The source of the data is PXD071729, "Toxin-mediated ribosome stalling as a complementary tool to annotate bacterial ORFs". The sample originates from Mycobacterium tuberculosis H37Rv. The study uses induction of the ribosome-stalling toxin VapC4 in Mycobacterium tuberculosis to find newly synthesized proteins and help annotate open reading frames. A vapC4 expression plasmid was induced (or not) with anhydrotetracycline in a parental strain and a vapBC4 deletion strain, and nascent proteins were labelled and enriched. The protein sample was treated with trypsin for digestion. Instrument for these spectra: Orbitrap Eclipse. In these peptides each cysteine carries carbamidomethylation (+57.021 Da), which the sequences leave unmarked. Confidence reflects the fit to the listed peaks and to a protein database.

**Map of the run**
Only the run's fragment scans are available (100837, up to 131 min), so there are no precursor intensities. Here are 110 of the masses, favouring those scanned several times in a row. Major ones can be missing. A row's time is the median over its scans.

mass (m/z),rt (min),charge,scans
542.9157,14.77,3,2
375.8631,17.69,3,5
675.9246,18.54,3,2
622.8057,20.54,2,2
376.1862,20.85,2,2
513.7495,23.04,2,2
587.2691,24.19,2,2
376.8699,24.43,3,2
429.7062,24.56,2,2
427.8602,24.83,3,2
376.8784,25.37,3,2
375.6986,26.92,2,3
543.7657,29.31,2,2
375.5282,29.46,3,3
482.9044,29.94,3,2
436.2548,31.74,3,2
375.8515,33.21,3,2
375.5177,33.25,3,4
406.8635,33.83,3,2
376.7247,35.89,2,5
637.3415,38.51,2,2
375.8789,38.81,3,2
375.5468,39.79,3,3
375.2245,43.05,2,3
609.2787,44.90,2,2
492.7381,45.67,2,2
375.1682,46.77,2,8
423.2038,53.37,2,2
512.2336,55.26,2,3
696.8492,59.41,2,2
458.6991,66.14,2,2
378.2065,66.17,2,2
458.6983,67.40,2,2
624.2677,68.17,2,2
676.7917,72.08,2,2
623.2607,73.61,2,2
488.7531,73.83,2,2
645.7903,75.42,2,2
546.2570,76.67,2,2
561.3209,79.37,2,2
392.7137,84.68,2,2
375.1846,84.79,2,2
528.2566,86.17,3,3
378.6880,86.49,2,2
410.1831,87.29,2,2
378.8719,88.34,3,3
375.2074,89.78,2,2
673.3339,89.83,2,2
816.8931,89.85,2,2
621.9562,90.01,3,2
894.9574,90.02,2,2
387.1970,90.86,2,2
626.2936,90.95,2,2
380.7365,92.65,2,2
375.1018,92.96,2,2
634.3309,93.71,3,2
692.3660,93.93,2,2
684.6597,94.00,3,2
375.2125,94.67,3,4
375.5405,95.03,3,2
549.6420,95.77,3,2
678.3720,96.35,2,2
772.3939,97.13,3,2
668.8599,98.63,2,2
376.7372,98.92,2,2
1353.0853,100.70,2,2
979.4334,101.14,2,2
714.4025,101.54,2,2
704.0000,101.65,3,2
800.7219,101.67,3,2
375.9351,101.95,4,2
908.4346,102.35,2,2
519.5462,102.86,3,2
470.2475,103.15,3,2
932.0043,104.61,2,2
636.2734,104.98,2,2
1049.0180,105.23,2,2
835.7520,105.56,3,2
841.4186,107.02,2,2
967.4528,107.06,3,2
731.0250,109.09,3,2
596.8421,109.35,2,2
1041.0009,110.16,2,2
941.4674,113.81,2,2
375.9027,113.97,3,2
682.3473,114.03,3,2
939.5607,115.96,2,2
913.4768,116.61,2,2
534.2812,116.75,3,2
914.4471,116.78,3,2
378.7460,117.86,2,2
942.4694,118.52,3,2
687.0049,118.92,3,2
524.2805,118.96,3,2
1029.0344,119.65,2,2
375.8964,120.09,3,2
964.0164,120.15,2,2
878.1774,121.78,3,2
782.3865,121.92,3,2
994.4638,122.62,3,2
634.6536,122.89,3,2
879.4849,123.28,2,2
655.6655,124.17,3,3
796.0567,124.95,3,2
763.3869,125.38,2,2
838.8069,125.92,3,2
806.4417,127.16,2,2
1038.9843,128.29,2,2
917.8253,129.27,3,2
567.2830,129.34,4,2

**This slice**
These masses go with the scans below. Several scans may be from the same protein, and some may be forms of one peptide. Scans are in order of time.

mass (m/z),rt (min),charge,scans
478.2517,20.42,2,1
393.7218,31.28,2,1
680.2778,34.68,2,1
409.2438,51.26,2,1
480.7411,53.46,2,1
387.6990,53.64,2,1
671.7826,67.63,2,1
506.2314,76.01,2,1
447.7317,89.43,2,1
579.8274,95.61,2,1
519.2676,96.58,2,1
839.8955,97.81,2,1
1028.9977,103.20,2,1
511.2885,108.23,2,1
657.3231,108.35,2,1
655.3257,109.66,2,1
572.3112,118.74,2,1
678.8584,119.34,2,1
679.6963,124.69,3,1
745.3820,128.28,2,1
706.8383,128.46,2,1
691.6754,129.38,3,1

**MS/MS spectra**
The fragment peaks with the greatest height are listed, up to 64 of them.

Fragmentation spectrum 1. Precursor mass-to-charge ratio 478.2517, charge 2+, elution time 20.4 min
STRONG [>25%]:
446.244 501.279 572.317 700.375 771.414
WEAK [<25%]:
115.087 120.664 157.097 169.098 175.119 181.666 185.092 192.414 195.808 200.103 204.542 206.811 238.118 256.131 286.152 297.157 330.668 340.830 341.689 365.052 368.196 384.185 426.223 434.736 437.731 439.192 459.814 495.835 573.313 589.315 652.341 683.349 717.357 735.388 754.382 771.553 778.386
Ranked matches:
- SPAQAPTQR | confident
Marked peaks: 157.097 a2 | 169.098 int(PA) | 175.119 y1 | 185.092 b2 | 200.103 int(AQ) | 238.118 b3-H2O | 256.131 b3 | 286.152 y2-NH3 | 297.157 int(PAQ) | 341.689 y6-H2O^2+ | 368.196 int(PAQA) | 384.185 b4 | 426.223 y8-NH3^2+ | 434.736 y8^2+ | 501.279 y4 | 572.317 y5 | 683.349 y6-NH3 | 700.375 y6 | 754.382 y7-NH3 | 771.414 y7

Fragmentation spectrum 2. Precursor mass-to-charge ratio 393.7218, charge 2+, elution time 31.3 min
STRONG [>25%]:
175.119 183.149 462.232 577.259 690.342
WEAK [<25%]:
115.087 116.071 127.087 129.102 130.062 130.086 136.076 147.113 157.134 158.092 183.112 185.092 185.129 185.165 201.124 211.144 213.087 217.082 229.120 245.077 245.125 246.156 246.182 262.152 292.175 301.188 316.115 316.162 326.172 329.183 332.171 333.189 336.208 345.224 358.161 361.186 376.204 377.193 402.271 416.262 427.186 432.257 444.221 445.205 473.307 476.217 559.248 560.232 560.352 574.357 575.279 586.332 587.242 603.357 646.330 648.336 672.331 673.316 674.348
Ranked matches:
- DPTAGVVK | fairly confident
Marked peaks: 129.102 y1-H2O | 130.086 y1-NH3 | 147.113 y1 | 185.092 a2 | 213.087 b2 | 246.182 y2 | 336.208 y7^2+ | 402.271 y4 | 473.307 y5 | 574.357 y6

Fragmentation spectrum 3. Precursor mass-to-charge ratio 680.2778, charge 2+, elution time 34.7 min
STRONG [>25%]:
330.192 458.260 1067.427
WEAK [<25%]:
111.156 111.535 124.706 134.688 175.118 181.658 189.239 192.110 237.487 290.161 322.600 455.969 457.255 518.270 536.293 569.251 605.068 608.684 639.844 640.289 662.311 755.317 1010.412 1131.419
Ranked matches:
- AGVGGDM[+15.9949]DACYAR at M+1 | fairly confident
Marked peaks: 175.118 y1 | 569.251 y4 | 640.289 y5 | 755.317 y6 | 1067.427 y10-CH4SO | 1131.419 y10

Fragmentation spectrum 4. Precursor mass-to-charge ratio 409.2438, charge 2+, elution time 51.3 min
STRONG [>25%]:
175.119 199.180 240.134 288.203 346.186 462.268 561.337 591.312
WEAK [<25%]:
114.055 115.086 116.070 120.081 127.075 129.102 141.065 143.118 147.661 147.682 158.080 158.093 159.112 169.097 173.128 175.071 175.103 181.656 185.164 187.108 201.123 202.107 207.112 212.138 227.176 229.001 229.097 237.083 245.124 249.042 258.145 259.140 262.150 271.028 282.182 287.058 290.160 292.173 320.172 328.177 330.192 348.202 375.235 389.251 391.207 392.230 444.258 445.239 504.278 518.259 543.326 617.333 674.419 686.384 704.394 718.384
Ranked matches:
- LLSDITR | confident
Marked peaks: 158.093 y1-NH3 | 175.119 y1 | 199.180 a2 | 227.176 b2 | 259.140 y2-NH3 | 389.251 y3 | 504.278 y4 | 591.312 y5 | 686.384 y6-H2O | 704.394 y6

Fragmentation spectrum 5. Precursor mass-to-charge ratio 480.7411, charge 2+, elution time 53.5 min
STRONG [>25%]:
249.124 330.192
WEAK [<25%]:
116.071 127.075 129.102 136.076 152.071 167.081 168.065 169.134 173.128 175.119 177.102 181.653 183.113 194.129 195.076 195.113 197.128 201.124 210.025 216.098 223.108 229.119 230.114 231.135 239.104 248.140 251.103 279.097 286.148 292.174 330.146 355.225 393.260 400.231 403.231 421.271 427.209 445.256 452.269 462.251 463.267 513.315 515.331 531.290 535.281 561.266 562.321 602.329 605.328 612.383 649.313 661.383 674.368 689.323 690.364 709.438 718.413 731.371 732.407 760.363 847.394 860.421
Ranked matches:
- LSAGADDVGR | confident
Marked peaks: 173.128 a2 | 175.119 y1 | 183.113 b2-H2O | 201.124 b2 | 561.266 y5 | 689.323 y7 | 760.363 y8 | 847.394 y9
Further peaks fit a co-eluting peptide: YSPVLPAGR/2 at m/z 480.27, with 251.103 b2 | 400.231 y4 | 513.315 y5 | 612.383 y6 | 709.438 y7

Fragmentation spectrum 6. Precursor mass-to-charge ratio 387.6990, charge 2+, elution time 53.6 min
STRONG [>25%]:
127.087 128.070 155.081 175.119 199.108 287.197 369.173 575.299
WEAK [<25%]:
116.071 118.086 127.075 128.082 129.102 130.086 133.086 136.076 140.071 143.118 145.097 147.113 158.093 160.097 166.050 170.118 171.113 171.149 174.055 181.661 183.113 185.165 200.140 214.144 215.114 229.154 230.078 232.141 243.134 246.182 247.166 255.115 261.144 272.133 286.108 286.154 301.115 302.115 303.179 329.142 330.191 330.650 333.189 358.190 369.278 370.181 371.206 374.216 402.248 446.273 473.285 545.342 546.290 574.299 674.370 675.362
Ranked matches:
- DWAVAGR | fairly confident
Marked peaks: 158.093 y1-NH3 | 175.119 y1 | 215.114 y2-NH3 | 232.141 y2 | 286.154 y3-NH3 | 302.115 b2 | 303.179 y3 | 402.248 y4 | 473.285 y5

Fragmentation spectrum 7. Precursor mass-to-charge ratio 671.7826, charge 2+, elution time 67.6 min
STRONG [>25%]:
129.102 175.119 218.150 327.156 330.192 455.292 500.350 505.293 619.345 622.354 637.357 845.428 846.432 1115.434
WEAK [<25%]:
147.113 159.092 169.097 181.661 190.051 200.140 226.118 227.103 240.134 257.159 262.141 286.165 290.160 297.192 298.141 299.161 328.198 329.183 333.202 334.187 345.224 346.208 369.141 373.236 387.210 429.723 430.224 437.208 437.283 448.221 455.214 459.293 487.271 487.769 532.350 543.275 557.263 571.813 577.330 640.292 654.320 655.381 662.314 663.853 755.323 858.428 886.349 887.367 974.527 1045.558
Ranked matches:
- AGVGGDMDACYAR | fairly confident
Marked peaks: 175.119 y1 | 200.140 a3 | 640.292 y5 | 755.323 y6 | 886.349 y7 | 1115.434 y10

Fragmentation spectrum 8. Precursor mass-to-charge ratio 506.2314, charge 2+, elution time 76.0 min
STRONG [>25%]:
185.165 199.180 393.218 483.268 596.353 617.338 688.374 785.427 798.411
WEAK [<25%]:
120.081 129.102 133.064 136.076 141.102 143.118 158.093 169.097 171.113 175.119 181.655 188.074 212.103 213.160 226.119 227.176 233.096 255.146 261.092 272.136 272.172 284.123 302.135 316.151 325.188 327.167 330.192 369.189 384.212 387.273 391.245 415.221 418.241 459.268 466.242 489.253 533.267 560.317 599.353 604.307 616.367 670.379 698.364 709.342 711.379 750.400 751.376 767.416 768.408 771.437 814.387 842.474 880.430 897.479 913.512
Ranked matches:
- MEFADGSVR | fairly confident
Marked peaks: 120.081 immonium F | 158.093 y1-NH3 | 175.119 y1 | 233.096 a2 | 261.092 b2 | 418.241 y4 | 533.267 y5 | 604.307 y6 | 751.376 y7 | 880.430 y8
Further peaks fit a co-eluting peptide: LVSDIPNPR/2 at m/z 505.79, with 213.160 b2 | 272.172 y2 | 415.221 b4 | 483.268 y4 | 596.353 y5 | 711.379 y6 | 798.411 y7 | 897.479 y8

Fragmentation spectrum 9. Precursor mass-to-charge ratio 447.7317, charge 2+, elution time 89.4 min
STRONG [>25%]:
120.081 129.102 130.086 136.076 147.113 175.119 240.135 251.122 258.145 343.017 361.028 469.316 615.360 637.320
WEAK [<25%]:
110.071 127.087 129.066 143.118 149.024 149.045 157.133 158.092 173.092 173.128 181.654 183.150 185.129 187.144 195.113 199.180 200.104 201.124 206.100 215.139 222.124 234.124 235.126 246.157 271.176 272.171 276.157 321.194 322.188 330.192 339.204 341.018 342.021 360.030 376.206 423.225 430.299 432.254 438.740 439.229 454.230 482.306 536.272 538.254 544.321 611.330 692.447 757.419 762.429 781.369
Ranked matches:
- EKVDFEK | confident
Marked peaks: 120.081 immonium F | 129.102 y1-H2O | 130.086 y1-NH3 | 147.113 y1 | 240.135 b2-H2O | 258.145 b2 | 276.157 y2 | 339.204 b3-H2O | 423.225 y3 | 454.230 b4-H2O | 538.254 y4 | 637.320 y5

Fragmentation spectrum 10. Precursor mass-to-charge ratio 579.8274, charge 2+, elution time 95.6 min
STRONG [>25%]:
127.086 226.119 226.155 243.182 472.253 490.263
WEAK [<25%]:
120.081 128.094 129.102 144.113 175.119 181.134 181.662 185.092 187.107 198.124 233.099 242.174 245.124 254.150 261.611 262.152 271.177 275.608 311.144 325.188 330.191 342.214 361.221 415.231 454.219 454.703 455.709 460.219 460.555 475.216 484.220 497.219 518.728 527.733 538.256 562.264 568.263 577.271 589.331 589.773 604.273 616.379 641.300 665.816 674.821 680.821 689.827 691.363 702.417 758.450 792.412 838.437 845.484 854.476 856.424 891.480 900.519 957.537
Ranked matches:
- DVVTQLAAVSR | fairly confident
Marked peaks: 175.119 y1 | 187.107 a2 | 245.124 y2-NH3 | 262.152 y2 | 361.221 y3 | 415.231 y4-NH3 | 616.379 y6 | 845.484 y8

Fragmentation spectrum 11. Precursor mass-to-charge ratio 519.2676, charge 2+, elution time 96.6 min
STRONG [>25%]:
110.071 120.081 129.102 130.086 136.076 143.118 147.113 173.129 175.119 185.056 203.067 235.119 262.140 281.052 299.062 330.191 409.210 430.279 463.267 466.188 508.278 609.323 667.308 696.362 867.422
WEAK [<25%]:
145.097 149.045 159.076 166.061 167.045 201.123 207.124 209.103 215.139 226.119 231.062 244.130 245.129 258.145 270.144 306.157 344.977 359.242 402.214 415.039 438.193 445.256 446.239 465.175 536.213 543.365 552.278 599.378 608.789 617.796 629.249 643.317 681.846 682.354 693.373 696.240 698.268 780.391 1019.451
Ranked matches:
- GLSLDDVYR | confident
Marked peaks: 136.076 immonium Y | 143.118 a2 | 175.119 y1 | 258.145 b3 | 552.278 y4 | 667.308 y5 | 780.391 y6 | 867.422 y7
Further peaks fit a co-eluting peptide: DDPHACYSTVFDK/3 at m/z 518.89, with 147.113 y1 | 231.062 b2 | 262.140 y2 | 409.210 y3 | 465.175 b4 | 508.278 y4 | 536.213 b5 | 609.323 y5 | 696.240 b6 | 696.362 y6 | 1019.451 y8

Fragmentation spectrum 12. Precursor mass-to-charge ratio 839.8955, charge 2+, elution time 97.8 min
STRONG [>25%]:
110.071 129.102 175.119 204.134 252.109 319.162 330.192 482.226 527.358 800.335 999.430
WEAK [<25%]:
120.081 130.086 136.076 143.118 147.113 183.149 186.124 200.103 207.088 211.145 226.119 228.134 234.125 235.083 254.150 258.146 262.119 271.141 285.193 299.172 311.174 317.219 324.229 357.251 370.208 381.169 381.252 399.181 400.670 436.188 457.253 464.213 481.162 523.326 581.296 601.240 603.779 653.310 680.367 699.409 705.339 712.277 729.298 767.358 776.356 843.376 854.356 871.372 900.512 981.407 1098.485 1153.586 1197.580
Ranked matches:
- HNFSDGAAAQVVYDGK | confident
Marked peaks: 110.071 immonium H | 120.081 immonium F | 129.102 y1-H2O | 130.086 y1-NH3 | 136.076 immonium Y | 147.113 y1 | 186.124 y2-H2O | 200.103 int(AQ) | 204.134 y2 | 228.134 int(QV) | 234.125 int(NF-CO) | 235.083 b2-NH3 | 252.109 b2 | 262.119 int(NF) | 271.141 int(AAQ) | 299.172 int(AQV) | 319.162 y3 | 370.208 int(AAQV) | 381.169 b3-H2O | 399.181 b3 | 400.670 b8^2+ | 436.188 b9^2+ | 464.213 y4-H2O | 482.226 y4 | 581.296 y5 | 601.240 b5 | 680.367 y6 | 705.339 y14-H2O^2+ | 712.277 b7-NH3 | 729.298 b7 | 800.335 b8 | 843.376 a9 | 854.356 b9-NH3 | 871.372 b9 | 981.407 b10-H2O | 999.430 b10 | 1098.485 b11 | 1197.580 b12

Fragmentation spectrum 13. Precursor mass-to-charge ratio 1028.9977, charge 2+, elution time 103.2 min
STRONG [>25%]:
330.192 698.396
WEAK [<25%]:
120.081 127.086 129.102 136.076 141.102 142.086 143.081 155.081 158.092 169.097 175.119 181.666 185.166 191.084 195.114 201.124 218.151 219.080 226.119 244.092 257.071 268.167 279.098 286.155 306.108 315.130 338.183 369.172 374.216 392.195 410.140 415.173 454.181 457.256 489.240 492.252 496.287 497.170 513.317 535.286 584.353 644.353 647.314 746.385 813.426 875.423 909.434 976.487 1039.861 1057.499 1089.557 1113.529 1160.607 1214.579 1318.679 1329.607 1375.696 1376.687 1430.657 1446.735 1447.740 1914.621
Ranked matches:
- SMYDLAGGTAIYDNAPLQR at M+1 | confident
Marked peaks: 136.076 immonium Y | 158.092 y1-NH3 | 175.119 y1 | 191.084 a2 | 219.080 b2 | 286.155 y2-NH3 | 410.140 int(MYD) | 496.287 y4-NH3 | 497.170 b4 | 513.317 y4 | 584.353 y5 | 698.396 y6 | 813.426 y7 | 976.487 y8 | 1089.557 y9 | 1160.607 y10 | 1318.679 y12 | 1375.696 y13 | 1446.735 y14 | 1447.740 y14 13C

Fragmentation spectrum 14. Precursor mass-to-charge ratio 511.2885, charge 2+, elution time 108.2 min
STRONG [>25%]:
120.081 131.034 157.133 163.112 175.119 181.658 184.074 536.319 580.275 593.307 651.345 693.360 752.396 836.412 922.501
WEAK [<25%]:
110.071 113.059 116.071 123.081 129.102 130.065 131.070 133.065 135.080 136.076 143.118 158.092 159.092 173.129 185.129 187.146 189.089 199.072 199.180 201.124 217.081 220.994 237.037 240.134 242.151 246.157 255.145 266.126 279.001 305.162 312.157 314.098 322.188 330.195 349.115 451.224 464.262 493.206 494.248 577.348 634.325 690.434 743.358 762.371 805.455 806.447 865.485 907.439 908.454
Ranked matches:
- VGLTDLTFR | confident
Marked peaks: 120.081 immonium F | 129.102 a2 | 158.092 y1-NH3 | 175.119 y1 | 305.162 y2-NH3 | 322.188 y2 | 536.319 y4 | 634.325 y5-NH3 | 651.345 y5 | 752.396 y6 | 865.485 y7 | 922.501 y8

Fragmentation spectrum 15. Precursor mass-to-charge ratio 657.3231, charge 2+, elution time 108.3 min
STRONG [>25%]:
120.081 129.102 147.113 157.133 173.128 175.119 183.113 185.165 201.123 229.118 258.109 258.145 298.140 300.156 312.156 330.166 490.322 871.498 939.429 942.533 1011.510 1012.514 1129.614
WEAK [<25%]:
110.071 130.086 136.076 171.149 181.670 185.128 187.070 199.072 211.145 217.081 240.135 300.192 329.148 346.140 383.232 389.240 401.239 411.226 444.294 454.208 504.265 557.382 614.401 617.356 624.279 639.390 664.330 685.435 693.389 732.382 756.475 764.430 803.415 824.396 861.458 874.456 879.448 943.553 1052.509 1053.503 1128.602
Ranked matches:
- ESFADAVSW[+3.9949]VAK | doubtful
Marked peaks: 120.081 immonium F | 129.102 y1-H2O | 130.086 y1-NH3 | 147.113 y1 | 199.072 b2-H2O | 201.123 y2-NH3 | 217.081 b2 | 300.192 y3-NH3 | 346.140 b3-H2O | 693.389 y6 | 764.430 y7 | 861.458 y8-H2O | 879.448 y8

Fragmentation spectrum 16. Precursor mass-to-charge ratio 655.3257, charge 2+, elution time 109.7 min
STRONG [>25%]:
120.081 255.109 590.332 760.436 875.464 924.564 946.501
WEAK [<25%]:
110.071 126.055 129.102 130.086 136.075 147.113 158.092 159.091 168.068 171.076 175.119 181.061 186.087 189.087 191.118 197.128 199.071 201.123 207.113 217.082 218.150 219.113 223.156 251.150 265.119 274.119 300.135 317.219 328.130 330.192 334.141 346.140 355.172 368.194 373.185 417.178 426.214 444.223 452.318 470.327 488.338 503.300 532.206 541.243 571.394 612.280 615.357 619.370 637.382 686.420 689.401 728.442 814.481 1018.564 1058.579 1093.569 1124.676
Ranked matches:
- ESFADAVSWVAK | confident
Marked peaks: 120.081 immonium F | 129.102 y1-H2O | 130.086 y1-NH3 | 147.113 y1 | 159.091 immonium W | 189.087 a2 | 191.118 int(FA-CO) | 199.071 b2-H2O | 201.123 y2-NH3 | 217.082 b2 | 218.150 y2 | 219.113 int(FA) | 274.119 int(SW) | 317.219 y3 | 334.141 int(FAD) | 346.140 b3-H2O | 373.185 int(VSW) | 417.178 b4-H2O | 444.223 int(AVSW) | 503.300 y4 | 532.206 b5-H2O | 590.332 y5 | 689.401 y6 | 760.436 y7 | 875.464 y8 | 946.501 y9 | 1093.569 y10
Further peaks fit a co-eluting peptide: NASIPVLGVNLGR/2 at m/z 655.38, with 175.119 y1 | 186.087 b2 | 615.357 y6 | 728.442 y7 | 924.564 y9 | 1124.676 y11

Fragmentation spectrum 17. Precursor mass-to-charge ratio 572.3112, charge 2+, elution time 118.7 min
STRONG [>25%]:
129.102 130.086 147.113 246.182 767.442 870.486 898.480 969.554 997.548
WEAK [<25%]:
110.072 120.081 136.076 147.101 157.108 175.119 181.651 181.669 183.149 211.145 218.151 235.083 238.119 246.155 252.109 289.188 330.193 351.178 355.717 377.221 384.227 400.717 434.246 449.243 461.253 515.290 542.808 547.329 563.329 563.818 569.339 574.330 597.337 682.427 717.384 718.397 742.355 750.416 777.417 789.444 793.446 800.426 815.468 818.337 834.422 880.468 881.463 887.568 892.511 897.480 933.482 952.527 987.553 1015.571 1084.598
Ranked matches:
- NHVLDYLAAK | confident
Marked peaks: 110.072 immonium H | 129.102 y1-H2O | 130.086 y1-NH3 | 136.076 immonium Y | 147.113 y1 | 218.151 y2 | 235.083 b2-NH3 | 252.109 b2 | 289.188 y3 | 351.178 b3 | 515.290 y9^2+ | 742.355 b6 | 793.446 y7 | 892.511 y8

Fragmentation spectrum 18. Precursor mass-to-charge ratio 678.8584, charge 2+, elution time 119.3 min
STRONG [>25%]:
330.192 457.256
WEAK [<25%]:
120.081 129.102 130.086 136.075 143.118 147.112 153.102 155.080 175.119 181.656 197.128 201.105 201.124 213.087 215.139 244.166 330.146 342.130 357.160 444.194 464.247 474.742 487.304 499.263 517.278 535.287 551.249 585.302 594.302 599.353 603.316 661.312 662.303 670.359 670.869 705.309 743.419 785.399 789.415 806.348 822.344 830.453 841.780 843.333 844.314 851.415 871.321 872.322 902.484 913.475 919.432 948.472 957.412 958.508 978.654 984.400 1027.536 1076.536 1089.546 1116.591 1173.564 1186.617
Ranked matches:
- GLPMQSPWTALR | leaning
Marked peaks: 143.118 a2 | 153.102 b2-H2O | 175.119 y1 | 743.419 y6 | 830.453 y7 | 958.508 y8 | 1089.546 y9 | 1186.617 y10

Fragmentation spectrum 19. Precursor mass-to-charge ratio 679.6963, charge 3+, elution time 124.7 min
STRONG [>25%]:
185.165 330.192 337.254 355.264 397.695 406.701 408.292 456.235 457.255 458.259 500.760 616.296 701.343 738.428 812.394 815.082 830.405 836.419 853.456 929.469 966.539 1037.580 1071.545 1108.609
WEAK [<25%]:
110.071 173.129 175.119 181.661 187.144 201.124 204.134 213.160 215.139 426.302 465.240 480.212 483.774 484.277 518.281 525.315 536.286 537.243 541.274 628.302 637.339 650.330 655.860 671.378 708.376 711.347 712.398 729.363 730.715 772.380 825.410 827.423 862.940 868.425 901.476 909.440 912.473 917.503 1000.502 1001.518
Ranked matches:
- TRPADSTTVAALDGGVHALGK | confident
Marked peaks: 110.071 immonium H | 173.129 int(TV-CO) | 201.124 int(TV) | 204.134 y2 | 406.701 b8-H2O^2+ | 456.235 b9-H2O^2+ | 465.240 b9^2+ | 483.774 y10^2+ | 484.277 y10^2+ 13C | 500.760 b10^2+ | 525.315 y5 | 541.274 b5 | 628.302 b6 | 650.330 b13^2+ | 711.347 b7-H2O | 729.363 b7 | 738.428 y8 | 812.394 b8-H2O | 825.410 b17^2+ | 830.405 b8 | 836.419 y9-NH3 | 853.456 y9 | 901.476 a9 | 929.469 b9 | 966.539 y10 | 1000.502 b10 | 1037.580 y11 | 1071.545 b11 | 1108.609 y12

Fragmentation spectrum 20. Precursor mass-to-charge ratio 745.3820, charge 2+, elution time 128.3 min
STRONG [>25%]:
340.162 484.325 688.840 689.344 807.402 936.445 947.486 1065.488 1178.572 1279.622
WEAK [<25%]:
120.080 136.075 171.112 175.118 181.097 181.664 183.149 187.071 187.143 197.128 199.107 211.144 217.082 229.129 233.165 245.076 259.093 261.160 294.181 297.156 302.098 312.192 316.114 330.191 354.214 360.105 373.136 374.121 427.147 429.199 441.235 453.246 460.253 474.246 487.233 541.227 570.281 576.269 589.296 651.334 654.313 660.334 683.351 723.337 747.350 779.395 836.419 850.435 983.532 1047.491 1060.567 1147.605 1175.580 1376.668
Ranked matches:
- IPTLEEFAEAVDR | confident
Marked peaks: 120.080 immonium F | 175.118 y1 | 183.149 a2 | 211.144 b2 | 294.181 b3-H2O | 312.192 b3 | 441.235 int(PTLE) | 460.253 y4 | 570.281 int(PTLEE) | 589.296 y5 | 660.334 y6 | 688.840 y12^2+ | 689.344 y12^2+ 13C | 807.402 y7 | 936.445 y8 | 1065.488 y9 | 1178.572 y10 | 1279.622 y11 | 1376.668 y12
Further peaks fit a co-eluting peptide: FIGEEIFPGGQLPAQEDIFK/3 at m/z 745.72, with 261.160 b2 | 576.269 b5 | 651.334 y5 | 779.395 y6 | 836.419 b7 | 850.435 y7 | 947.486 y8 | 1060.567 y9 | 1175.580 b11

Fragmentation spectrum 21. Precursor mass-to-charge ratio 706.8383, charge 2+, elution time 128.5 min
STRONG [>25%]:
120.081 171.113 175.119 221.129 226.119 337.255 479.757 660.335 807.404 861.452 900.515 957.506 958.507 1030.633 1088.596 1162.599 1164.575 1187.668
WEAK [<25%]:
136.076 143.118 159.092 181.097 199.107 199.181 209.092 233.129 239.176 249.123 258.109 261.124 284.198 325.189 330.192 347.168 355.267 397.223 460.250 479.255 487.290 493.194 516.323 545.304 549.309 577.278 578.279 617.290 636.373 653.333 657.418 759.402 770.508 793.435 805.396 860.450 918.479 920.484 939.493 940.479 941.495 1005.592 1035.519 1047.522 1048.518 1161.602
Ranked matches:
- TFEDLFAELGDR | confident
Marked peaks: 120.081 immonium F | 175.119 y1 | 221.129 a2 | 249.123 b2 | 347.168 y3 | 460.250 y4 | 493.194 b4 | 660.335 y6 | 807.404 y7 | 920.484 y8 | 1035.519 y9
Further peaks fit a co-eluting peptide: VALIDGTWVGFPTVDQIER/3 at m/z 706.04, with 171.113 b2 | 284.198 b3 | 545.304 y4 | 759.402 y6 | 860.450 y7 | 957.506 y8

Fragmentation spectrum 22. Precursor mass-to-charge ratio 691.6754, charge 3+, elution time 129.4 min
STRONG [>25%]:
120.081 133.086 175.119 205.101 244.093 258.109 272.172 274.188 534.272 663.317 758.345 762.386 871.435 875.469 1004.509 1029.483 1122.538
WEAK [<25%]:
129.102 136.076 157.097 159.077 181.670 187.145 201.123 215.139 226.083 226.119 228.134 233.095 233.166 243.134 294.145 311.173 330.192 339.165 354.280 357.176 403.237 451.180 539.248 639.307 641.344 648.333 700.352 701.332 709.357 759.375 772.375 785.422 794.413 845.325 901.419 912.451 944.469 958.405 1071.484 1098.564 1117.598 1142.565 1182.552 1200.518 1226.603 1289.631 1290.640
Ranked matches:
- ENLEAVQFLQEMNATAHK | confident
Marked peaks: 120.081 immonium F | 129.102 y1-H2O | 226.083 b2-H2O | 244.093 b2 | 339.165 b3-H2O | 357.176 b3 | 539.248 b5-H2O | 639.307 b6-NH3 | 641.344 y6 | 700.352 y12-H2O^2+ | 709.357 y12^2+ | 772.375 y7 | 794.413 y14^2+ | 901.419 y8 | 1029.483 y9 | 1142.565 y10 | 1289.631 y11 | 1290.640 y11 13C
Further peaks fit a co-eluting peptide: ADAVDDEELLELVEMEVR/3 at m/z 692.33, with 175.119 y1 | 258.109 b3 | 274.188 y2 | 534.272 y4 | 663.317 y5 | 762.386 y6 | 875.469 y7 | 958.405 b9 | 1004.509 y8 | 1071.484 b10 | 1117.598 y9

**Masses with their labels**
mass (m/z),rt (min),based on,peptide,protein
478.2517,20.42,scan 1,SPAQAPTQR,Uncharacterized protein (O07428)
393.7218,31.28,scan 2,DPTAGVVK,Uncharacterized protein (P96353)
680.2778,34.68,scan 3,AGVGGDM[+15.9949]DACYAR at M+1,lpqM
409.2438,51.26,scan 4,LLSDITR,dnaN
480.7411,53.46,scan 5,LSAGADDVGR,dnaN
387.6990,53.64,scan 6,DWAVAGR,-
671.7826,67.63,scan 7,AGVGGDMDACYAR,lpqM
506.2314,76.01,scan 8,MEFADGSVR,dnaN
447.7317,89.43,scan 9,EKVDFEK,rubA
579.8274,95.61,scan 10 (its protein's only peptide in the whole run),DVVTQLAAVSR,Conserved protein (O06799) (rests on one peptide)
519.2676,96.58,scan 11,GLSLDDVYR,hisE
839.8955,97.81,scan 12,HNFSDGAAAQVVYDGK,Conserved protein (O53777)
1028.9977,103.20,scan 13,SMYDLAGGTAIYDNAPLQR at M+1,Hydroxylase (O05773)
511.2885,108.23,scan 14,VGLTDLTFR,dnaN
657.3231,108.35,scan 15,ESFADAVSW[+3.9949]VAK (only a guess),"dnaN, if the peptide is right"
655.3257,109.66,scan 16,ESFADAVSWVAK,dnaN
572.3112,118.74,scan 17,NHVLDYLAAK,Rv1729c
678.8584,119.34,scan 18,GLPMQSPWTALR (uncertain),"lpqM, if the peptide is right"
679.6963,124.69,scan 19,TRPADSTTVAALDGGVHALGK,hisE
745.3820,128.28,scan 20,IPTLEEFAEAVDR,Conserved protein (O53777)
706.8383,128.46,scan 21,TFEDLFAELGDR,hisE
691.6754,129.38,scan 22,ENLEAVQFLQEMNATAHK,glgB

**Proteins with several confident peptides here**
- Scans 4, 5, 8, 14 and 16: 5 peptides of Beta sliding clamp (dnaN, P9WNU1). These scans cover residues 8-16, 20-31, 85-91 and 299-317 of its 402 residues. Scan 15 may belong here too.
- Scans 11, 19 and 21: 3 peptides of Phosphoribosyl-ATP pyrophosphatase (hisE, P9WMM9). These scans cover residues 9-20, 23-43 and 83-91 of its 93 residues.
- Scans 12 and 20: 2 peptides of Conserved protein (Rv0580c, O53777). These scans cover residues 78-93 and 137-149 of its 163 residues.